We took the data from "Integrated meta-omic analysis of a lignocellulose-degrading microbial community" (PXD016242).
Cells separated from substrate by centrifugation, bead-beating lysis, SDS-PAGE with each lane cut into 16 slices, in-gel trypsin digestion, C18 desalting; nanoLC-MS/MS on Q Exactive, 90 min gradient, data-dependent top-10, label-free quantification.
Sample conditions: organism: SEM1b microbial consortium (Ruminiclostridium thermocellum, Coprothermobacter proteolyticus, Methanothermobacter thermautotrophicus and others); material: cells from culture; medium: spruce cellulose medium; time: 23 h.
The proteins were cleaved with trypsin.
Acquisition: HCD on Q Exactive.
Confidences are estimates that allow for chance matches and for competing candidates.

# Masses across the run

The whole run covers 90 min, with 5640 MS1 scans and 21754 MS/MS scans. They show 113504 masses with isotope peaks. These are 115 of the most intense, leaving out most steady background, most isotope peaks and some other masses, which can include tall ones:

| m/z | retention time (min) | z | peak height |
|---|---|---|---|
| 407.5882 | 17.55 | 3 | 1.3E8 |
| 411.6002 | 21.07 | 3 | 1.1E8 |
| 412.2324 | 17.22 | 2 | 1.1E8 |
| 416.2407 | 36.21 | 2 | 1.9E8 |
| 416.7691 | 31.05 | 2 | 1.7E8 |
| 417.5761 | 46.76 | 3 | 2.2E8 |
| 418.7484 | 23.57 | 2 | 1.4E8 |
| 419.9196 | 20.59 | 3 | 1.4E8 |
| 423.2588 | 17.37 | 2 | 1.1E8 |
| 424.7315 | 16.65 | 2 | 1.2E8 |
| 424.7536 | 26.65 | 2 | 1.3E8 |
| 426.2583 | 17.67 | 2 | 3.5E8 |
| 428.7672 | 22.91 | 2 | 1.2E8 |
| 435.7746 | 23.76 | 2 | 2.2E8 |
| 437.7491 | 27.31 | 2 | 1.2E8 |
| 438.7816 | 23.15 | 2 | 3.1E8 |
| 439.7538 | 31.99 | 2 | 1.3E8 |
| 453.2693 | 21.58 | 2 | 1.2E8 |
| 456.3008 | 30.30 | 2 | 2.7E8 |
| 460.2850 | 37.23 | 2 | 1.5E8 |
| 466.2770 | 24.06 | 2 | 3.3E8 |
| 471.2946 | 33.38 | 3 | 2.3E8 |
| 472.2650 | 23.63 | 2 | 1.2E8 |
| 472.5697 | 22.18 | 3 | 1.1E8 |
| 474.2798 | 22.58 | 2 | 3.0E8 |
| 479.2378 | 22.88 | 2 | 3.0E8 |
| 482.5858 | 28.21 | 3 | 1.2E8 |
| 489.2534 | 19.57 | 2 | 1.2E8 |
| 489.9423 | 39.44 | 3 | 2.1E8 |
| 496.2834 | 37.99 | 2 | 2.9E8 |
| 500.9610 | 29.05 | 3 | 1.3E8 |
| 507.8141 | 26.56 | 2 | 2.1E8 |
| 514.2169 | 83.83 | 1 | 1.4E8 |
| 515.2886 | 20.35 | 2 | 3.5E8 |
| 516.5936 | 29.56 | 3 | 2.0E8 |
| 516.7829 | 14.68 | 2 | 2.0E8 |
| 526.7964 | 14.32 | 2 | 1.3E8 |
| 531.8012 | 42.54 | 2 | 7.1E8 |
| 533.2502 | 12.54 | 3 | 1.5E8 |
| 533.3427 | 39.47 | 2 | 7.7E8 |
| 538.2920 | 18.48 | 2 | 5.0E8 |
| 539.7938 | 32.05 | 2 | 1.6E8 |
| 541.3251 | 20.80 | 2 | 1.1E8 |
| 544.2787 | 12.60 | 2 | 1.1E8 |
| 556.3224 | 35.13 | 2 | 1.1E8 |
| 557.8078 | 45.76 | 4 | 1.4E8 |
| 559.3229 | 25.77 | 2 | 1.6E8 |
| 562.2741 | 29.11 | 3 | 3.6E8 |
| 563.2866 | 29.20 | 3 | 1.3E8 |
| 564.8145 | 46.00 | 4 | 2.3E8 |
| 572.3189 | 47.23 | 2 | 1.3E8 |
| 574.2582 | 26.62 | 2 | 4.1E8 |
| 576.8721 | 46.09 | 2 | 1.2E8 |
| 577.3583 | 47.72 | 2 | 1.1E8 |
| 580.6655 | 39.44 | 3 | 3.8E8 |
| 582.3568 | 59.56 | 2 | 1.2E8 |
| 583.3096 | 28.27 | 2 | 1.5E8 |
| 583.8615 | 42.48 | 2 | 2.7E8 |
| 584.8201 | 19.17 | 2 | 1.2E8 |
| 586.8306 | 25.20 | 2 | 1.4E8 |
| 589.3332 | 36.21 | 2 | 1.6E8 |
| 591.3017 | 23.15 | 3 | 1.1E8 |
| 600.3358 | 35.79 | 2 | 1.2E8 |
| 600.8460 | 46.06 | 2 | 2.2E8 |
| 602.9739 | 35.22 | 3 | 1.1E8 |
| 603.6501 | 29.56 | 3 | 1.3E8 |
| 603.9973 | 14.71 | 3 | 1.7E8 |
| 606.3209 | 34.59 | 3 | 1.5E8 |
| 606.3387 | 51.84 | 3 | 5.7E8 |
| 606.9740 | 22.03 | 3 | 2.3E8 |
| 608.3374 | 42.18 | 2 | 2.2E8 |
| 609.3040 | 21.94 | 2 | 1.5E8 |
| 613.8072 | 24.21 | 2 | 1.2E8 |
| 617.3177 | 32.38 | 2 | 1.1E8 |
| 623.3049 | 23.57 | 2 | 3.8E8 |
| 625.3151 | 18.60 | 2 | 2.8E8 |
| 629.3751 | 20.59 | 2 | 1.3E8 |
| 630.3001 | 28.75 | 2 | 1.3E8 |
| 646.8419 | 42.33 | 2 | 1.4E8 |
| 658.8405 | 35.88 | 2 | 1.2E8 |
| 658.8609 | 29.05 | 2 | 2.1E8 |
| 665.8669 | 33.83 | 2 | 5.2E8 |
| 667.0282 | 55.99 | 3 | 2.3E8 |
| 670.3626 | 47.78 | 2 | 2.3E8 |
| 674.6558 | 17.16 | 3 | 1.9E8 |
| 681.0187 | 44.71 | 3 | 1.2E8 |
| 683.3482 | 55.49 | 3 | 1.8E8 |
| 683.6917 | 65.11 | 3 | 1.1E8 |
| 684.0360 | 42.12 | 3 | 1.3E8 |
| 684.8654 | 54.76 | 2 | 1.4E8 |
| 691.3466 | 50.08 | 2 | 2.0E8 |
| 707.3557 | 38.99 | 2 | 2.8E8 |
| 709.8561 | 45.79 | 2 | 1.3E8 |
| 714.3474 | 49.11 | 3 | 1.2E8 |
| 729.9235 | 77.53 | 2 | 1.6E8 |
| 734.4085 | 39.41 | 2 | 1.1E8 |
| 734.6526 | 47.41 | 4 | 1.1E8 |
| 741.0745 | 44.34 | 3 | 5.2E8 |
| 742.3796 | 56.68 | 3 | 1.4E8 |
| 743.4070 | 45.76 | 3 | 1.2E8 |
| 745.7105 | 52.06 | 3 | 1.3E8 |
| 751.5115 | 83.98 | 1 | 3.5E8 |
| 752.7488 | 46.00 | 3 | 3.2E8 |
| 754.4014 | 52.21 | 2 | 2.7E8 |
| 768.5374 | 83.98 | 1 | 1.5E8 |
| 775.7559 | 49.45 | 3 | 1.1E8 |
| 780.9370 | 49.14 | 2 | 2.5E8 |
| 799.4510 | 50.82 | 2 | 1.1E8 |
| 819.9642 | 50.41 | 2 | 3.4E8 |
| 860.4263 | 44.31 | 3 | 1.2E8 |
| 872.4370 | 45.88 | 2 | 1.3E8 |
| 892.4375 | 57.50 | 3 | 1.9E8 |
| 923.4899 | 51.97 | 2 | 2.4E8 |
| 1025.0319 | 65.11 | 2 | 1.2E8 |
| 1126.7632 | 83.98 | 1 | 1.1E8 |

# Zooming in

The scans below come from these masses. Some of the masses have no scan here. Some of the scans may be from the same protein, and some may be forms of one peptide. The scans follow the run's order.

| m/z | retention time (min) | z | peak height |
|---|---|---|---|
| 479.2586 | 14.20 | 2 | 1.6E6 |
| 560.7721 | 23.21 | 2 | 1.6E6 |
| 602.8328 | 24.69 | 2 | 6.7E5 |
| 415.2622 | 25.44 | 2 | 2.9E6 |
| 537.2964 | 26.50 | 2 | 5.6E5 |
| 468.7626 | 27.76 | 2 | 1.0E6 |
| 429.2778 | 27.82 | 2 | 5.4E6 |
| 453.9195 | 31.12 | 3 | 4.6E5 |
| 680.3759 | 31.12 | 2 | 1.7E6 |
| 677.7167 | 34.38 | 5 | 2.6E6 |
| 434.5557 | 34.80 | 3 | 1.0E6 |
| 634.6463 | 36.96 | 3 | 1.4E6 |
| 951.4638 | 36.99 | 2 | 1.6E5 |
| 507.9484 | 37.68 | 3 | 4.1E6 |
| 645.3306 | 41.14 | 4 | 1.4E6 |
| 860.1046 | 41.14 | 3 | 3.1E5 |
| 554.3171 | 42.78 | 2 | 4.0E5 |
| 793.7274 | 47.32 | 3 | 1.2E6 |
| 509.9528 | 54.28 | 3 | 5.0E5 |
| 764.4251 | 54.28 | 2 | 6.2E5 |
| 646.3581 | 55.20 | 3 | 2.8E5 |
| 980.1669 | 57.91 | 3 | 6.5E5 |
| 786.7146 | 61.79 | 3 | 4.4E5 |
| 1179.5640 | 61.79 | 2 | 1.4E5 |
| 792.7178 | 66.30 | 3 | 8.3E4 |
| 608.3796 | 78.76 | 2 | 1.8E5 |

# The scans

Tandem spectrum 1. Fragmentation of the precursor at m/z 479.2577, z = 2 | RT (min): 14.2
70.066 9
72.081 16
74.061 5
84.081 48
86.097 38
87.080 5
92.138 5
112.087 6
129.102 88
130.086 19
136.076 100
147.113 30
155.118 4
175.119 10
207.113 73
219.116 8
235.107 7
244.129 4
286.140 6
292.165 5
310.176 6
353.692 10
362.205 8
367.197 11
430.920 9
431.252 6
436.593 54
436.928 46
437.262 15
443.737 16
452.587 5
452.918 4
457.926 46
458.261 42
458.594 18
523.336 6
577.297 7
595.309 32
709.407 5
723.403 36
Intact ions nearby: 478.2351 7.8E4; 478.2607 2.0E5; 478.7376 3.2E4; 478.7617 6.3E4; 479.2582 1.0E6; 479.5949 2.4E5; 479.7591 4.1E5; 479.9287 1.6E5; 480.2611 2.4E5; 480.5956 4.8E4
Sequence: DLM[Dioxidation]KKYK
Est. probability: 0.35
Alternative assignments: n/a
What each peak is: 84.081 [Imm-K-17]; 86.097 [Imm-L/I]; 129.102 [y1-18]; 130.086 [y1-17]; 136.076 [Imm-Y]; 147.113 [y1]; 292.165 [y2-18]; 310.176 [y2]

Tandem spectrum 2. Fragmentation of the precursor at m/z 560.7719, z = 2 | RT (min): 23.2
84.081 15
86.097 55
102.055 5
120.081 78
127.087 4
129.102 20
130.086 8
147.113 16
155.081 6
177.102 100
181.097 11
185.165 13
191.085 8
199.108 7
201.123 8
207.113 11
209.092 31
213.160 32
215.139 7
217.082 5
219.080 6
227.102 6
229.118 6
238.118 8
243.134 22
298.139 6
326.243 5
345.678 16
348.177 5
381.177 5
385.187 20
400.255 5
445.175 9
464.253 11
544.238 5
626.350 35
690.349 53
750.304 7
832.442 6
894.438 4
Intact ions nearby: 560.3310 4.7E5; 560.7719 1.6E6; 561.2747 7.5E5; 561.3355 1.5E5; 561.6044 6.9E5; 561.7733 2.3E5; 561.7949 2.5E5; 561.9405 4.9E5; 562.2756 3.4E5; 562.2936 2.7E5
Sequence: EPGFPEAM[Oxidation]VK
Est. probability: 0.90
Alternative assignments: n/a
What each peak is: 84.081 [Imm-K-17]; 102.055 [a1]; 120.081 [Imm-F]; 129.102 [y1-18]; 130.086 [y1-17]; 147.113 [y1]; 199.108 [a2]; 209.092 [b2-18]; 227.102 [b2]; 298.139 [internal PEA]; 345.678 [y6^2]; 400.255 [y4-64]; 445.175 [internal PEAM[Oxidation]]; 464.253 [y4]; 626.350 [y6-64]; 690.349 [y6]; 894.438 [y8]

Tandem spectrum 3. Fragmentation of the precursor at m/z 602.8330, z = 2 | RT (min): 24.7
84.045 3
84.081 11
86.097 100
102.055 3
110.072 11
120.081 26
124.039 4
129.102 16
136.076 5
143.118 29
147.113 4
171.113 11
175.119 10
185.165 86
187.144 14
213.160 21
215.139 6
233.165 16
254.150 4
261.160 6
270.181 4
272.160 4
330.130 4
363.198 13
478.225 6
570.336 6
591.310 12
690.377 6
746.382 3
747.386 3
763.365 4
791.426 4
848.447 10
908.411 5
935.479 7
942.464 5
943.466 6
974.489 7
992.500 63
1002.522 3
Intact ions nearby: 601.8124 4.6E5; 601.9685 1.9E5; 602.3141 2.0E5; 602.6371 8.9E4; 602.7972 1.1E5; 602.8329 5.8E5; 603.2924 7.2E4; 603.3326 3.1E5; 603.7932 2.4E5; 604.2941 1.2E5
Sequence: VIGSGTVLDTSR
Est. probability: 0.99
Alternative assignments: n/a
What each peak is: 86.097 [Imm-L/I]; 143.118 [internal IG-28]; 171.113 [internal IG]; 175.119 [y1]; 185.165 [a2]; 213.160 [b2]; 270.181 [b3]; 363.198 [y3]; 478.225 [y4]; 591.310 [y5]; 690.377 [y6]; 791.426 [y7]; 848.447 [y8]; 935.479 [y9]; 974.489 [y10-18]; 992.500 [y10]

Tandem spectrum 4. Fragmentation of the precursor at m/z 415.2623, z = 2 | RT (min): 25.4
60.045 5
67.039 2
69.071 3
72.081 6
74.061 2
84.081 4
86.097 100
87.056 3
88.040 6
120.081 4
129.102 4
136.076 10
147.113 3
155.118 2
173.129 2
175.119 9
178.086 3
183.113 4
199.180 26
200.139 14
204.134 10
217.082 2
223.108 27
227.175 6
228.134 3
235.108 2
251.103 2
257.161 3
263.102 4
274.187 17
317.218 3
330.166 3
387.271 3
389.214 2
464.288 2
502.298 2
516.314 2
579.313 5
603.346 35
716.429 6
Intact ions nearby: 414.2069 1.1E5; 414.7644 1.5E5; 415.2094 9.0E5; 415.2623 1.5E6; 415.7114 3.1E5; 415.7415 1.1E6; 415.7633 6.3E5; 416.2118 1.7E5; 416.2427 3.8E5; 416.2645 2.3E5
Sequence: ILSEIVR
Est. probability: 0.50
Alternative assignments: LISELVR [0.50]
The I/L forms fit the peaks equally well.
What each peak is (top candidate): 60.045 [Imm-S]; 72.081 [Imm-V]; 86.097 [Imm-L/I]; 175.119 [y1]; 199.180 [a2]; 217.082 [internal SE]; 227.175 [b2]; 257.161 [y2-17]; 274.187 [y2]; 330.166 [internal LSE]; 387.271 [y3]; 516.314 [y4]; 603.346 [y5]; 716.429 [y6]

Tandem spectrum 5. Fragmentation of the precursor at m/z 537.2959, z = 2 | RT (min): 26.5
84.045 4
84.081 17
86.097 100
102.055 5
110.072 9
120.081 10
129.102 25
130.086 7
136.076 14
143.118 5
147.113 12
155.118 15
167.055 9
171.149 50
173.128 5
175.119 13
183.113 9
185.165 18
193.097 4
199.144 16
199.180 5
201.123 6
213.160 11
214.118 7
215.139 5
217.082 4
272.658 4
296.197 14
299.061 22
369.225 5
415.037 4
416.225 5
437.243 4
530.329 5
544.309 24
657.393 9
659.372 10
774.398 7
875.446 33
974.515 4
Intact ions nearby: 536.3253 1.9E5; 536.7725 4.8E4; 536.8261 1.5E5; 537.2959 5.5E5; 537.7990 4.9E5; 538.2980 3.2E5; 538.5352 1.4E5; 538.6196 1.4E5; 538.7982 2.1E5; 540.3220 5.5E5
Sequence: VVTDEELLR
Est. probability: 0.99
Alternative assignments: n/a
What each peak is: 84.045 [Imm-E-18]; 86.097 [Imm-L/I]; 102.055 [Imm-E]; 171.149 [a2]; 173.128 [internal VT-28]; 175.119 [y1]; 183.113 [internal VT-18]; 199.144 [b2]; 201.123 [internal VT]; 217.082 [internal TD]; 530.329 [y4]; 659.372 [y5]; 774.398 [y6]; 875.446 [y7]; 974.515 [y8]

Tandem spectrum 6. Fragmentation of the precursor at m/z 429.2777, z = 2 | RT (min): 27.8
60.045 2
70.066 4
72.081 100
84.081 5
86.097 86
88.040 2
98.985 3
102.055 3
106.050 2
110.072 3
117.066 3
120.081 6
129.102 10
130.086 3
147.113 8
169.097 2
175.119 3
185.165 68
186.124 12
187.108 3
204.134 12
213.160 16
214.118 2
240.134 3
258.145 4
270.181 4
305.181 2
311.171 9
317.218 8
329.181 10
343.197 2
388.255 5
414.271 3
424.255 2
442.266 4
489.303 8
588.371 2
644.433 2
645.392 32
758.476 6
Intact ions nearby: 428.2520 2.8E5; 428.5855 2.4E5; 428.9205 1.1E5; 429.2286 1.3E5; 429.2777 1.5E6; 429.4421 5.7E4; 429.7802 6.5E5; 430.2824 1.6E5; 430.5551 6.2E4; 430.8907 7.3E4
Sequence: VLGVTALGK
Est. probability: 0.99
Alternative assignments: n/a
What each peak is: 72.081 [Imm-V]; 84.081 [Imm-K-17]; 86.097 [Imm-L/I]; 129.102 [y1-18]; 130.086 [y1-17]; 147.113 [y1]; 185.165 [a2]; 186.124 [y2-18]; 187.108 [y2-17]; 204.134 [y2]; 213.160 [b2]; 240.134 [internal GVT-18]; 258.145 [internal GVT]; 270.181 [b3]; 317.218 [y3]; 329.181 [internal GVTA]; 343.197 [internal TALG]; 388.255 [y4]; 489.303 [y5]; 588.371 [y6]; 645.392 [y7]; 758.476 [y8]

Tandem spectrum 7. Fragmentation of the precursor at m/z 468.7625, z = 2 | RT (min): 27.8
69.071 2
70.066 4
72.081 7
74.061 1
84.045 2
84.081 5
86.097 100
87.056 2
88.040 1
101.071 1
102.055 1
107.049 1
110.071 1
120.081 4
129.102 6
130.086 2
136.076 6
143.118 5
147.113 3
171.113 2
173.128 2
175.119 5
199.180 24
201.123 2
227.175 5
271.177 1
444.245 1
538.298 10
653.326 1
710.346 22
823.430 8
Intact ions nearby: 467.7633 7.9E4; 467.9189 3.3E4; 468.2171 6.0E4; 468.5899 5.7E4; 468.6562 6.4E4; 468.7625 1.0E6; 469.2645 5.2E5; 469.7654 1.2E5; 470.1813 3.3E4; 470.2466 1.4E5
Sequence: ILGDYSIR
Est. probability: 0.99
Alternative assignments: n/a
What each peak is: 86.097 [Imm-L/I]; 88.040 [Imm-D]; 136.076 [Imm-Y]; 143.118 [internal LG-28]; 171.113 [internal LG]; 173.128 [internal SI-28]; 175.119 [y1]; 199.180 [a2]; 201.123 [internal SI]; 227.175 [b2]; 271.177 [y2-17]; 538.298 [y4]; 653.326 [y5]; 710.346 [y6]; 823.430 [y7]

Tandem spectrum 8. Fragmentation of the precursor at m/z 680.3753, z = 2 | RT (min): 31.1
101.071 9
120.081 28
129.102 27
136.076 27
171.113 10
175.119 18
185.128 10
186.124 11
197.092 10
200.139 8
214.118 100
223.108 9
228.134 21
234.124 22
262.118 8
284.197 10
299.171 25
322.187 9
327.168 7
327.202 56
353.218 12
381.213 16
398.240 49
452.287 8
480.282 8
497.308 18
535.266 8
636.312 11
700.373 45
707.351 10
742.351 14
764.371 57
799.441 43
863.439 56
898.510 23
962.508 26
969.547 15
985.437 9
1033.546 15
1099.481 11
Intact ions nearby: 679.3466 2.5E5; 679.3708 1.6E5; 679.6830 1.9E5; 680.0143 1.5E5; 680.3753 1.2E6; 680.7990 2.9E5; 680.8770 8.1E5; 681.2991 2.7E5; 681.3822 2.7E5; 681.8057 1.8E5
Sequence: VNLAVVGATGM[Oxidation]VGR
Est. probability: 0.99
Alternative assignments: n/a
What each peak is: 171.113 [internal AV]; 175.119 [y1]; 185.128 [internal LA]; 186.124 [a2]; 197.092 [b2-17]; 200.139 [internal NL-28]; 214.118 [b2]; 228.134 [internal NL]; 284.197 [internal LAV]; 299.171 [internal NLA]; 327.202 [b3]; 381.213 [b4-17]; 398.240 [b4]; 480.282 [b5-17]; 497.308 [b5]; 535.266 [y5]; 636.312 [y6]; 700.373 [y8-64]; 707.351 [y7]; 764.371 [y8]; 799.441 [y9-64]; 863.439 [y9]; 898.510 [y10-64]; 962.508 [y10]; 969.547 [y11-64]; 1033.546 [y11]

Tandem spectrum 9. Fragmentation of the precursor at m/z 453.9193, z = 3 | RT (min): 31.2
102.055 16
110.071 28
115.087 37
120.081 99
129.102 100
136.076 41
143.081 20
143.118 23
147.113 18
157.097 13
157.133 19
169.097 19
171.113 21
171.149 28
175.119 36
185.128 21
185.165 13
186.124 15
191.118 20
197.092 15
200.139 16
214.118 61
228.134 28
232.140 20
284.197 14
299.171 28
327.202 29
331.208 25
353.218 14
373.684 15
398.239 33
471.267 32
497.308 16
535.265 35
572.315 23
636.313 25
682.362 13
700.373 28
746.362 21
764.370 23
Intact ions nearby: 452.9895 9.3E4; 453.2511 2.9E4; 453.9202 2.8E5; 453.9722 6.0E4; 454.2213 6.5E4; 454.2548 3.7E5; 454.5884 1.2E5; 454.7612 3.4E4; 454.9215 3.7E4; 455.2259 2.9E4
Same neutral mass as scan 8, in a different charge state and at about the same time. Recurring here: scan 8's b2, b3, b4, b5, y1, y5, y6 and y8.
Sequence: VNLAVVGATGM[Oxidation]VGR
Est. probability: 0.99
Alternative assignments: n/a
What each peak is: 175.119 [y1]; 186.124 [a2]; 197.092 [b2-17]; 214.118 [b2]; 228.134 [internal VGA]; 232.140 [y2]; 284.197 [internal LAV]; 299.171 [internal NLA]; 327.202 [b3]; 331.208 [y3]; 373.684 [y8-18^2]; 398.239 [b4]; 471.267 [y5-64]; 497.308 [b5]; 535.265 [y5]; 572.315 [y6-64]; 636.313 [y6]; 700.373 [y8-64]; 746.362 [y8-18]; 764.370 [y8]

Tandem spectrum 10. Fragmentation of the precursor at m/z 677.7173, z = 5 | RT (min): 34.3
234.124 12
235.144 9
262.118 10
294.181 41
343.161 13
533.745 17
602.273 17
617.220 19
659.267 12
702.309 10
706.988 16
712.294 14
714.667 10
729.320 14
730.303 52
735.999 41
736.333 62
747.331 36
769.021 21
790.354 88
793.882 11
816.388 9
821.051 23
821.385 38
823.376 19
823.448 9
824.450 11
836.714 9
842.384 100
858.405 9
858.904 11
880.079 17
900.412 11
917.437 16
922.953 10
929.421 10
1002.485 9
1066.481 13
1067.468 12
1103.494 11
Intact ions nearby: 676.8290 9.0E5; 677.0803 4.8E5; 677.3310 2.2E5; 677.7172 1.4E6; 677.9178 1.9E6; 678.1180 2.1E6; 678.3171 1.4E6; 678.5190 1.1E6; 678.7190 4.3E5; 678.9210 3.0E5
Sequence: not identified

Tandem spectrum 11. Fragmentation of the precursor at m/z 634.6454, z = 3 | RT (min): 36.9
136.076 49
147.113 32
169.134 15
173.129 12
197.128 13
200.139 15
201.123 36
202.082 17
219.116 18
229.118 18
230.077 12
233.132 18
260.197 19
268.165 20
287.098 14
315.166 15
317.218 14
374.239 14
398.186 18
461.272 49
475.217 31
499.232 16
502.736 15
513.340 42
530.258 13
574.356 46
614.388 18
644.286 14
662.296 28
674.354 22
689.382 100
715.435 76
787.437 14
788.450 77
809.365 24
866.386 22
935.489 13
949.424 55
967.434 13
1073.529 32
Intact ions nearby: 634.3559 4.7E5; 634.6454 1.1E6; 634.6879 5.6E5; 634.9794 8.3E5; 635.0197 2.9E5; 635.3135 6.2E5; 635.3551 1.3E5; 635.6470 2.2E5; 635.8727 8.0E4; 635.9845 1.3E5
Sequence: M[Oxidation]LHTYFGTM[Oxidation]VDISNLK
Est. probability: 0.99
Alternative assignments: n/a
What each peak is: 136.076 [Imm-Y]; 147.113 [y1]; 173.129 [internal IS-28]; 197.128 [b2-64]; 201.123 [internal IS]; 202.082 [internal SN]; 229.118 [internal DI]; 233.132 [a2]; 260.197 [y2]; 315.166 [internal ISN]; 374.239 [y3]; 398.186 [b3]; 461.272 [y4]; 475.217 [b8-18^2]; 499.232 [b4]; 574.356 [y5]; 644.286 [b5-18]; 662.296 [b5]; 689.382 [y6]; 788.450 [y7]; 809.365 [b6]; 866.386 [b7]; 935.489 [y8]; 949.424 [b8-18]; 967.434 [b8]
Another precursor seems to contribute: AKLDM[Oxidation]VLGNDITTPVAVK, 3+, precursor 634.35. Ions: 200.139 [b2]; 317.218 [y3]; 513.340 [y5]; 614.388 [y6]; 674.354 [b6]; 715.435 [y7]; 787.437 [b7]; 1073.529 [b10]

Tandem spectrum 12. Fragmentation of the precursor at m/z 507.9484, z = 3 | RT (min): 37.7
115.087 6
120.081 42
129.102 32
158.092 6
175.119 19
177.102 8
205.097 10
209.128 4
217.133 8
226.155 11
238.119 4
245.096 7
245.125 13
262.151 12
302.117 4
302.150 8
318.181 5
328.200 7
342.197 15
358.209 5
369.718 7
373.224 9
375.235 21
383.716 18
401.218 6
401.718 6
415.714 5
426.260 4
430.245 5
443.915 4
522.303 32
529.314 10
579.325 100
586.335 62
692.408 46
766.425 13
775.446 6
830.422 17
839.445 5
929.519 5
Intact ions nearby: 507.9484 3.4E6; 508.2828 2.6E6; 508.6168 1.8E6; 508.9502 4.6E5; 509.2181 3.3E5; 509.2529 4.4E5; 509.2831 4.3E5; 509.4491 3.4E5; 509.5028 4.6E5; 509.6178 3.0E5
Sequence: KPFGVGPM[Oxidation]IGFLSR
Est. probability: 0.99
Alternative assignments: n/a
What each peak is: 120.081 [Imm-F]; 158.092 [y1-17]; 175.119 [y1]; 177.102 [internal FG-28]; 205.097 [internal FG]; 209.128 [b2-17]; 226.155 [b2]; 245.096 [internal PM[Oxidation]]; 245.125 [y2-17]; 262.151 [y2]; 302.117 [internal GPM[Oxidation]]; 302.150 [internal PFG]; 318.181 [internal IGF]; 342.197 [b7^2]; 358.209 [y3-17]; 373.224 [b3]; 375.235 [y3]; 401.218 [internal PFGV]; 415.714 [b8^2]; 430.245 [b4]; 522.303 [y4]; 529.314 [b5]; 579.325 [y5]; 586.335 [b6]; 692.408 [y6]; 766.425 [b8-64]; 775.446 [y7-64]; 830.422 [b8]; 839.445 [y7]; 929.519 [y9-64]

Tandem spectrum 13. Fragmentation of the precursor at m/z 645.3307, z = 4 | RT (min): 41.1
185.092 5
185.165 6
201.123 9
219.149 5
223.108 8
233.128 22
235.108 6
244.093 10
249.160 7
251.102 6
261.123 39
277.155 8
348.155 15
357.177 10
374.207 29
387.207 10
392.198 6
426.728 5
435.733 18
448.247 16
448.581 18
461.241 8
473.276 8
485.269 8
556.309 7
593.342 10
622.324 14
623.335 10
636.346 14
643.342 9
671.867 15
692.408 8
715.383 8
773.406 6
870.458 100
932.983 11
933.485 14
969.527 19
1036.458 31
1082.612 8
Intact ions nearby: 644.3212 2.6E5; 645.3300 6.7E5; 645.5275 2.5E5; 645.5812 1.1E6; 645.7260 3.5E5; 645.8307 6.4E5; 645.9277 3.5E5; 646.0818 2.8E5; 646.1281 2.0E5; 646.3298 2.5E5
Sequence: AKADGLSYDDISPYIVPHGYQIR
Est. probability: 0.99
Alternative assignments: n/a
What each peak is: 185.092 [b4-17^2]; 201.123 [internal LS]; 223.108 [internal SY-28]; 233.128 [internal PY-28]; 244.093 [internal ADG]; 249.160 [internal YI-28]; 251.102 [internal SY]; 261.123 [internal PY]; 277.155 [internal YI]; 348.155 [internal SPY]; 357.177 [internal ADGL]; 374.207 [internal PYI]; 387.207 [y6^2]; 435.733 [y7^2]; 448.247 [y11^3]; 448.581 [y11^3+i]; 461.241 [internal ISPY]; 473.276 [internal PYIV]; 485.269 [y8^2]; 556.309 [b6]; 623.335 [y10^2]; 636.346 [y5]; 643.342 [b7]; 671.867 [y11^2]; 715.383 [y12^2]; 773.406 [y6]; 870.458 [y7]; 969.527 [y8]; 1036.458 [b10]; 1082.612 [y9]

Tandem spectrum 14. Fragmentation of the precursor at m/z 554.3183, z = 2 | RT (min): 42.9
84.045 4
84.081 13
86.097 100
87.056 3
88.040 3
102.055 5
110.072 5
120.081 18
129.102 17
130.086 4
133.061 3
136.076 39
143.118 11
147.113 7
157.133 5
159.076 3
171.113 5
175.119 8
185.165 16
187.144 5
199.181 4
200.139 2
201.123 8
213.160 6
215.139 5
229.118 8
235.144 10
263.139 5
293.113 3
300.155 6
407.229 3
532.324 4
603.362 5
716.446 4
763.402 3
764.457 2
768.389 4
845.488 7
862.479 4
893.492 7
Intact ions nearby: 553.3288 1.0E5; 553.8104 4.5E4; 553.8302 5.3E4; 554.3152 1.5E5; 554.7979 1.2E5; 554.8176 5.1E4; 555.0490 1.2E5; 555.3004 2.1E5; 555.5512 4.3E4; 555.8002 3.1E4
Sequence: VYEIAPIFR
Est. probability: 0.90
Alternative assignments: n/a
What each peak is: 84.045 [Imm-E-18]; 86.097 [Imm-L/I]; 102.055 [Imm-E]; 120.081 [Imm-F]; 136.076 [Imm-Y]; 175.119 [y1]; 235.144 [a2]; 263.139 [b2]; 293.113 [internal YE]; 532.324 [y4]; 603.362 [y5]; 716.446 [y6]; 845.488 [y7]

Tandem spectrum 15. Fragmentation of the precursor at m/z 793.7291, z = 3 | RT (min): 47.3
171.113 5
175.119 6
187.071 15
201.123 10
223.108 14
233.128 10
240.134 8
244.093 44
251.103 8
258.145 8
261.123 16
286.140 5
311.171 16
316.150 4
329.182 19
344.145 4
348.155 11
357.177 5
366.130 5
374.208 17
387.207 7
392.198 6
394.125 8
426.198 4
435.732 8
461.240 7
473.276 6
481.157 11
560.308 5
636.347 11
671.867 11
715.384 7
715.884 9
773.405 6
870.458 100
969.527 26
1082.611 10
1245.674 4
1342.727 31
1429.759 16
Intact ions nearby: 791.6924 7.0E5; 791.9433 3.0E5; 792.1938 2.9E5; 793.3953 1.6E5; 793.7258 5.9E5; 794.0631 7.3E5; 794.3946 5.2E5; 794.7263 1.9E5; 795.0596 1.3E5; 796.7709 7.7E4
Relative to scan 13, the neutral mass is about 199.13 Da lighter. Recurring here: scan 13's y6, y6^2, y7, y7^2, y8, y9, y11^2 and y12^2. Moved by the same mass: scan 13's b6 to 357.177 (b4 here).
Sequence: ADGLSYDDISPYIVPHGYQIR
Est. probability: 0.99
Alternative assignments: n/a
What each peak is: 171.113 [internal GL]; 175.119 [y1]; 187.071 [b2]; 201.123 [internal LS]; 223.108 [internal SY-28]; 233.128 [internal PY-28]; 240.134 [internal GLS-18]; 244.093 [b3]; 251.103 [internal SY]; 258.145 [internal GLS]; 261.123 [internal PY]; 286.140 [internal DGL]; 316.150 [internal DIS]; 329.182 [a4]; 344.145 [internal DDI]; 348.155 [internal SPY]; 357.177 [b4]; 366.130 [internal SYD]; 374.208 [internal PYI]; 387.207 [y6^2]; 394.125 [internal YDD]; 426.198 [b5-18]; 435.732 [y7^2]; 461.240 [internal ISPY]; 473.276 [internal PYIV]; 481.157 [internal SYDD]; 636.347 [y5]; 671.867 [y11^2]; 715.384 [y12^2]; 715.884 [y12^2+i]; 773.405 [y6]; 870.458 [y7]; 969.527 [y8]; 1082.611 [y9]; 1245.674 [y10]; 1342.727 [y11]; 1429.759 [y12]

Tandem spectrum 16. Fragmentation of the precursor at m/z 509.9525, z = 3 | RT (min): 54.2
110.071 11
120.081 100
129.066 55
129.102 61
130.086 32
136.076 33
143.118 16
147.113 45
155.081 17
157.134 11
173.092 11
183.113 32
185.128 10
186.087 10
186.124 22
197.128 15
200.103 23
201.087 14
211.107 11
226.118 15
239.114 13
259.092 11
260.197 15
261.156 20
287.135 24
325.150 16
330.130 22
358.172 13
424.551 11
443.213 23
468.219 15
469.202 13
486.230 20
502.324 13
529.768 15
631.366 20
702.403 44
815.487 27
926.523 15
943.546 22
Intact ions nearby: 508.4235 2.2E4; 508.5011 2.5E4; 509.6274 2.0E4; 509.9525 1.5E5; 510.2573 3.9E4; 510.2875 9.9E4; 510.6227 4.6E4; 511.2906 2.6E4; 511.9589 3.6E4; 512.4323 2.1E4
Sequence: GAATNAVQIAEELIK
Est. probability: 0.99
Alternative assignments: n/a
What each peak is: 129.066 [b2]; 129.102 [y1-18]; 130.086 [y1-17]; 147.113 [y1]; 200.103 [b3]; 260.197 [y2]; 287.135 [internal ATN]; 330.130 [internal AEE]; 358.172 [internal AATN]; 443.213 [internal IAEE]; 468.219 [b6-18]; 469.202 [b6-17]; 486.230 [b6]; 502.324 [y4]; 631.366 [y5]; 702.403 [y6]; 815.487 [y7]; 926.523 [y8-17]; 943.546 [y8]

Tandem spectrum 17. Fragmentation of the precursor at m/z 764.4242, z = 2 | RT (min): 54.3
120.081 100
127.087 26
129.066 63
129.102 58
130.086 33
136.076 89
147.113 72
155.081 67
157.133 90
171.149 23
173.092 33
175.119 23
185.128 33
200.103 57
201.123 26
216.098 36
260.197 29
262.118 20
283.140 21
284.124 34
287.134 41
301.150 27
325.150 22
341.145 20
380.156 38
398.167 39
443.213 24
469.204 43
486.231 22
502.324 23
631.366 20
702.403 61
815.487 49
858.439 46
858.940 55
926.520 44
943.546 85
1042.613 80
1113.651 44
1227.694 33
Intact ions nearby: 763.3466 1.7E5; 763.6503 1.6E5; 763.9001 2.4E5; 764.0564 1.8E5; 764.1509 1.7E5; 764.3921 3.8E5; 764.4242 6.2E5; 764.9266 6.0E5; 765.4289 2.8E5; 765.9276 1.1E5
Same neutral mass as scan 16, at another charge and at about the same time. Recurring here: that scan's b6, y1, y2, y4, y5, y6, y7 and y8.
Sequence: GAATNAVQIAEELIK
Est. probability: 0.99
Alternative assignments: n/a
What each peak is: 129.066 [b2]; 129.102 [y1-18]; 130.086 [y1-17]; 147.113 [y1]; 155.081 [internal AT-18]; 157.133 [internal IA-28]; 173.092 [internal AT]; 185.128 [internal IA]; 200.103 [b3]; 216.098 [internal TN]; 260.197 [y2]; 283.140 [b4-18]; 287.134 [internal ATN]; 301.150 [b4]; 398.167 [b5-17]; 443.213 [internal IAEE]; 469.204 [b6-17]; 486.231 [b6]; 502.324 [y4]; 631.366 [y5]; 702.403 [y6]; 815.487 [y7]; 926.520 [y8-17]; 943.546 [y8]; 1042.613 [y9]; 1113.651 [y10]; 1227.694 [y11]

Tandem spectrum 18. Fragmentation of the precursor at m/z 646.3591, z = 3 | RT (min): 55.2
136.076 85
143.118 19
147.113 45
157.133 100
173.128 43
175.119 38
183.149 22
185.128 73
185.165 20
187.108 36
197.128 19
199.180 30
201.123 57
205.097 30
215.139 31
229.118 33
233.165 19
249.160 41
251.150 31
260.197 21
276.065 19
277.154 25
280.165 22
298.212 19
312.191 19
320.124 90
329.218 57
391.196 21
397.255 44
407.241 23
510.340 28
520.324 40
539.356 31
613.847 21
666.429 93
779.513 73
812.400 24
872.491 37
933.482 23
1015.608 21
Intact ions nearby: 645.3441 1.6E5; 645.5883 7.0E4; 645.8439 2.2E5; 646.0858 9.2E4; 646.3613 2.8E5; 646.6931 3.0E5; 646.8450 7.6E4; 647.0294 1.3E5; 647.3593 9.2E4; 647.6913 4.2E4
Sequence: ALLC[Carbamidomethyl]DGSLDNVLGVIHIK
Est. probability: 0.90
Alternative assignments: n/a
What each peak is: 147.113 [y1]; 157.133 [a2]; 185.128 [b2]; 260.197 [y2]; 298.212 [b3]; 397.255 [y3]; 407.241 [internal GVIH]; 510.340 [y4]; 666.429 [y6]; 779.513 [y7]; 812.400 [b8-18]

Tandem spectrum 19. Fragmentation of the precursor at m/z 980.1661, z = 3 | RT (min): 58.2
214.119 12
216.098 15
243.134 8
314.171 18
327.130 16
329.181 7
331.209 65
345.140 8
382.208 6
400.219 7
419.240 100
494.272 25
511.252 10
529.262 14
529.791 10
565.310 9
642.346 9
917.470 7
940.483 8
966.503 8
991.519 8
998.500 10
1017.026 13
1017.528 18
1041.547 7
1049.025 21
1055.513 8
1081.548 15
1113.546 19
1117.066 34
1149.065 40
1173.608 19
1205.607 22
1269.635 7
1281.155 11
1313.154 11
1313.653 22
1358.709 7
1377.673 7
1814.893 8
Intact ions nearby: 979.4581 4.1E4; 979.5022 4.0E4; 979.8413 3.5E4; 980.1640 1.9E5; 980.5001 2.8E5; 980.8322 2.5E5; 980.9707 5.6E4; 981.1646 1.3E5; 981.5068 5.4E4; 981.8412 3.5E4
Sequence: ALESQLAETYEM[Oxidation]VSQIAPASIRDPFR
Est. probability: 0.90
Alternative assignments: n/a
What each peak is: 216.098 [internal SQ]; 243.134 [internal LE]; 314.171 [b3]; 327.130 [internal ESQ-18]; 329.181 [internal SQL]; 345.140 [internal ESQ]; 400.219 [internal SQLA]; 419.240 [y3]; 511.252 [b5-18]; 529.262 [b5]; 529.791 [y9^2]; 565.310 [y10^2]; 642.346 [b6]; 966.503 [y17-64^2]; 998.500 [y17^2]; 1017.026 [y18-64^2]; 1017.528 [y18-64^2+i]; 1041.547 [y9-17]; 1049.025 [y18^2]; 1081.548 [y19-64^2]; 1113.546 [y19^2]; 1117.066 [y20-64^2]; 1149.065 [y20^2]; 1173.608 [y21-64^2]; 1205.607 [y21^2]; 1269.635 [y22^2]; 1281.155 [y23-64^2]; 1313.154 [y23^2]; 1313.653 [y23^2+i]; 1377.673 [y24^2]

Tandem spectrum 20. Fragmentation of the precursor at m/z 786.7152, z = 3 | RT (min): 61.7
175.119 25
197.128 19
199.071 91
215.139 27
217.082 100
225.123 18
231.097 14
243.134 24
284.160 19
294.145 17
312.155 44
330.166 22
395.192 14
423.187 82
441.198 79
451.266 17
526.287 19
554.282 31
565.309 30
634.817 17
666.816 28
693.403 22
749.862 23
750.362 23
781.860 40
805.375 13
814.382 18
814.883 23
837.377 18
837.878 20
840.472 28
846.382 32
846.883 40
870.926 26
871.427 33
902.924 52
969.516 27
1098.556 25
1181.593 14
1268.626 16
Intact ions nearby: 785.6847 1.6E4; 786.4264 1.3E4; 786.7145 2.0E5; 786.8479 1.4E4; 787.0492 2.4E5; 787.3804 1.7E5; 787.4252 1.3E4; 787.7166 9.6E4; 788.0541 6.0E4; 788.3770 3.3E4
Sequence: [Gln->pyro-Glu]-QLSEILETESM[Oxidation]EEFKNYLR
Est. probability: 0.99
Alternative assignments: n/a
What each peak is: 175.119 [y1]; 197.128 [a2]; 199.071 [internal SE-18]; 215.139 [internal EI-28]; 217.082 [internal SE]; 225.123 [b2]; 231.097 [internal ET]; 243.134 [internal EI]; 284.160 [a3]; 294.145 [b3-18]; 312.155 [b3]; 330.166 [internal LSE]; 423.187 [b4-18]; 441.198 [b4]; 451.266 [y3]; 526.287 [a5]; 554.282 [b5]; 565.309 [y4]; 634.817 [y10-64^2]; 666.816 [y10^2]; 693.403 [y5]; 749.862 [y12-64^2]; 750.362 [y12-64^2+i]; 781.860 [y12^2]; 814.382 [y13-64^2]; 814.883 [y13-64^2+i]; 837.377 [y13-18^2]; 837.878 [y13-18^2+i]; 840.472 [y6]; 846.382 [y13^2]; 846.883 [y13^2+i]; 870.926 [y14-64^2]; 871.427 [y14-64^2+i]; 902.924 [y14^2]; 969.516 [y7]; 1098.556 [y8]; 1181.593 [y9-64]; 1268.626 [y10-64]

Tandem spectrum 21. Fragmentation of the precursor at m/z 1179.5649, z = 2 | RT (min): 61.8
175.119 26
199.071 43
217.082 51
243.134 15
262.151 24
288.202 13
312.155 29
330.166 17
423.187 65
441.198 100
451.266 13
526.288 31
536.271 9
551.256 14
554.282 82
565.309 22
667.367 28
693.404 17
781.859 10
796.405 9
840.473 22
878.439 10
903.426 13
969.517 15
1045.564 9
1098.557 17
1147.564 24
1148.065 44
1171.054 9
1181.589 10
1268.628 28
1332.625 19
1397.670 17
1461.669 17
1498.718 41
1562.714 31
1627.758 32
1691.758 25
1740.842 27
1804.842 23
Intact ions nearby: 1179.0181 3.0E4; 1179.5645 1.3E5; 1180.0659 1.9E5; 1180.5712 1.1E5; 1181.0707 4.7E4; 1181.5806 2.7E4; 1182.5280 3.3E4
Same neutral mass as scan 20, at another charge and at about the same time. The peaks in common include that scan's y1, y3, y4, y5, y6, y7, y8 and y12^2.
Sequence: [Gln->pyro-Glu]-QLSEILETESM[Oxidation]EEFKNYLR
Est. probability: 0.99
Alternative assignments: n/a
What each peak is: 175.119 [y1]; 199.071 [internal SE-18]; 217.082 [internal SE]; 243.134 [internal EI]; 288.202 [y2]; 312.155 [b3]; 330.166 [internal LSE]; 423.187 [b4-18]; 441.198 [b4]; 451.266 [y3]; 526.288 [a5]; 536.271 [b5-18]; 554.282 [b5]; 565.309 [y4]; 667.367 [b6]; 693.404 [y5]; 781.859 [y12^2]; 796.405 [b7]; 840.473 [y6]; 969.517 [y7]; 1098.557 [y8]; 1147.564 [precursor-64^2]; 1148.065 [precursor-64^2+i]; 1171.054 [precursor-17^2]; 1181.589 [y9-64]; 1268.628 [y10-64]; 1332.625 [y10]; 1397.670 [y11-64]; 1461.669 [y11]; 1498.718 [y12-64]; 1562.714 [y12]; 1627.758 [y13-64]; 1691.758 [y13]; 1740.842 [y14-64]; 1804.842 [y14]

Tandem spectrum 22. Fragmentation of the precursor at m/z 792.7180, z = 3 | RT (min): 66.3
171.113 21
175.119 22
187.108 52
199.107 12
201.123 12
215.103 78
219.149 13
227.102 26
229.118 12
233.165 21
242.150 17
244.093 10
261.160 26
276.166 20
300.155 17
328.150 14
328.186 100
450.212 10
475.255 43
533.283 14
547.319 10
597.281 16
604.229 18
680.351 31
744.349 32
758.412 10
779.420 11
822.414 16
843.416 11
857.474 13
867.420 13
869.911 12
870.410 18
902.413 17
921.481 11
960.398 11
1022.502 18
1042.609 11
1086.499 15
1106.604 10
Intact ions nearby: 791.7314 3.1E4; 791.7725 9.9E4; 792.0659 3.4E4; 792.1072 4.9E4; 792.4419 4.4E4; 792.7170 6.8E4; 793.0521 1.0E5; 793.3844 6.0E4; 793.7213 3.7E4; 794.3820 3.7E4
Sequence: DVLFVPETEM[Oxidation]INEVFFQM[Oxidation]R
Est. probability: 0.99
Alternative assignments: n/a
What each peak is: 175.119 [y1]; 187.108 [a2]; 199.107 [internal PE-28]; 201.123 [internal EV-28]; 215.103 [b2]; 227.102 [internal PE]; 229.118 [internal EV]; 233.165 [internal LF-28]; 244.093 [internal NE]; 261.160 [internal LF]; 328.150 [internal PET]; 328.186 [b3]; 450.212 [y3]; 475.255 [b4]; 533.283 [y4-64]; 597.281 [y4]; 604.229 [internal PETEM[Oxidation]]; 680.351 [y5-64]; 744.349 [y5]; 779.420 [y6-64]; 843.416 [y6]; 1022.502 [y8-64]; 1086.499 [y8]

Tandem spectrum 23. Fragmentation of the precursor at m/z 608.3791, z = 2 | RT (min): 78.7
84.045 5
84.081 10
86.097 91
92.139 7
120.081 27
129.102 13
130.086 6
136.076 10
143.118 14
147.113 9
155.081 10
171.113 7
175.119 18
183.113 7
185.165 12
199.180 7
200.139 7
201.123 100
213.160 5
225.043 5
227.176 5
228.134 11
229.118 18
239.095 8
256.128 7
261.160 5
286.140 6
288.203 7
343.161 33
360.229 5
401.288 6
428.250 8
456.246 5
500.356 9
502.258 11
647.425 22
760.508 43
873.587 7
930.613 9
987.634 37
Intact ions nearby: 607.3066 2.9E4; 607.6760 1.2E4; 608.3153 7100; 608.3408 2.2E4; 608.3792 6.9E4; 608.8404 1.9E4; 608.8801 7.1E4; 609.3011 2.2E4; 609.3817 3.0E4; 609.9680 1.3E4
Sequence: DLGGIIFVLLR
Est. probability: 0.99
Alternative assignments: n/a
What each peak is: 86.097 [Imm-L/I]; 120.081 [Imm-F]; 143.118 [internal LG-28]; 171.113 [internal LG]; 175.119 [y1]; 185.165 [internal VL-28]; 199.180 [internal II-28]; 201.123 [a2]; 213.160 [internal VL]; 227.176 [internal II]; 228.134 [internal LGG]; 229.118 [b2]; 261.160 [internal IF]; 286.140 [b3]; 288.203 [y2]; 343.161 [b4]; 360.229 [internal IFV]; 401.288 [y3]; 428.250 [a5]; 456.246 [b5]; 500.356 [y4]; 647.425 [y5]; 760.508 [y6]; 873.587 [y7]; 930.613 [y8]; 987.634 [y9]

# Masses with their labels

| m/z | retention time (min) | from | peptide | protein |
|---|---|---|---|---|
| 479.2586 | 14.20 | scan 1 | DLM[Dioxidation]KKYK (only a guess) | purD, if the peptide is right |
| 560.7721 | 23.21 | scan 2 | EPGFPEAM[Oxidation]VK | atpC |
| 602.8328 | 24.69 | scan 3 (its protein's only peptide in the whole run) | VIGSGTVLDTSR | ldh (rests on one peptide) |
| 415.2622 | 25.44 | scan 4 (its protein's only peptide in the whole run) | ILSEIVR (I or L uncertain) | Oxidoreductase, 2-nitropropane dioxygenase family (B5Y6H5) (rests on one peptide) |
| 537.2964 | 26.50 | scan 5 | VVTDEELLR | CBS domain protein (B5Y9X2) |
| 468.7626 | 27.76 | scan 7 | ILGDYSIR | asd |
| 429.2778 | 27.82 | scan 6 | VLGVTALGK | purD |
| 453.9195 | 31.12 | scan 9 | VNLAVVGATGM[Oxidation]VGR | asd |
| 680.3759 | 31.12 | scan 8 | VNLAVVGATGM[Oxidation]VGR | asd |
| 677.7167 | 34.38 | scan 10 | unknown | - |
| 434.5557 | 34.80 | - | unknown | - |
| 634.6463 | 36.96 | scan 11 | M[Oxidation]LHTYFGTM[Oxidation]VDISNLK | a variant or close relative of atpC |
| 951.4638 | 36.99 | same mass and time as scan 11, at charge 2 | M[Oxidation]LHTYFGTM[Oxidation]VDISNLK | a variant or close relative of atpC |
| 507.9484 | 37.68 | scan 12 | KPFGVGPM[Oxidation]IGFLSR | atpC |
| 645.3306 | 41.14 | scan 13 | AKADGLSYDDISPYIVPHGYQIR | atpC |
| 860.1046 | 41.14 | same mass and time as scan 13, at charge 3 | AKADGLSYDDISPYIVPHGYQIR | atpC |
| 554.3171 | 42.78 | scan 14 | VYEIAPIFR | aspS |
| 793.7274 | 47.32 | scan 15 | ADGLSYDDISPYIVPHGYQIR | atpC |
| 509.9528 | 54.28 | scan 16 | GAATNAVQIAEELIK | asd |
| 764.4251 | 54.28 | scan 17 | GAATNAVQIAEELIK | asd |
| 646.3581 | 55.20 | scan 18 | ALLC[Carbamidomethyl]DGSLDNVLGVIHIK | CBS domain protein (B5Y9X2) |
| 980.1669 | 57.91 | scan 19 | ALESQLAETYEM[Oxidation]VSQIAPASIRDPFR | atpC |
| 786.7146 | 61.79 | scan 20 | [Gln->pyro-Glu]-QLSEILETESM[Oxidation]EEFKNYLR | atpC |
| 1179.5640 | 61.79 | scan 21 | [Gln->pyro-Glu]-QLSEILETESM[Oxidation]EEFKNYLR | atpC |
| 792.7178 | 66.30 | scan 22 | DVLFVPETEM[Oxidation]INEVFFQM[Oxidation]R | CBS domain protein (B5Y9X2) |
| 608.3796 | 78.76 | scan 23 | DLGGIIFVLLR | aspS |

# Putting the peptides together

- Scans 2, 11, 12, 13, 15, 19, 20 and 21: 7 peptides of A-type ATP synthase subunit C (atpC, O27038, Methanothermobacter thermautotrophicus) or of its close relatives.
- Scans 5, 18 and 22: 3 peptides of CBS domain protein (COPRO5265_1266, B5Y9X2, Coprothermobacter proteolyticus). These scans cover residues 172-180, 244-261 and 282-300 of its 434 residues.
- Scans 7, 8, 9, 16 and 17: 3 peptides of Aspartate-semialdehyde dehydrogenase (asd, A3DE16, Acetivibrio thermocellus). These scans cover residues 4-17, 216-223 and 314-328 of its 332 residues.
- Scans 14 and 23: 2 peptides of Aspartate--tRNA(Asp/Asn) ligase (aspS, O26328, Methanothermobacter thermautotrophicus). These scans cover residues 35-45 and 211-219 of its 437 residues.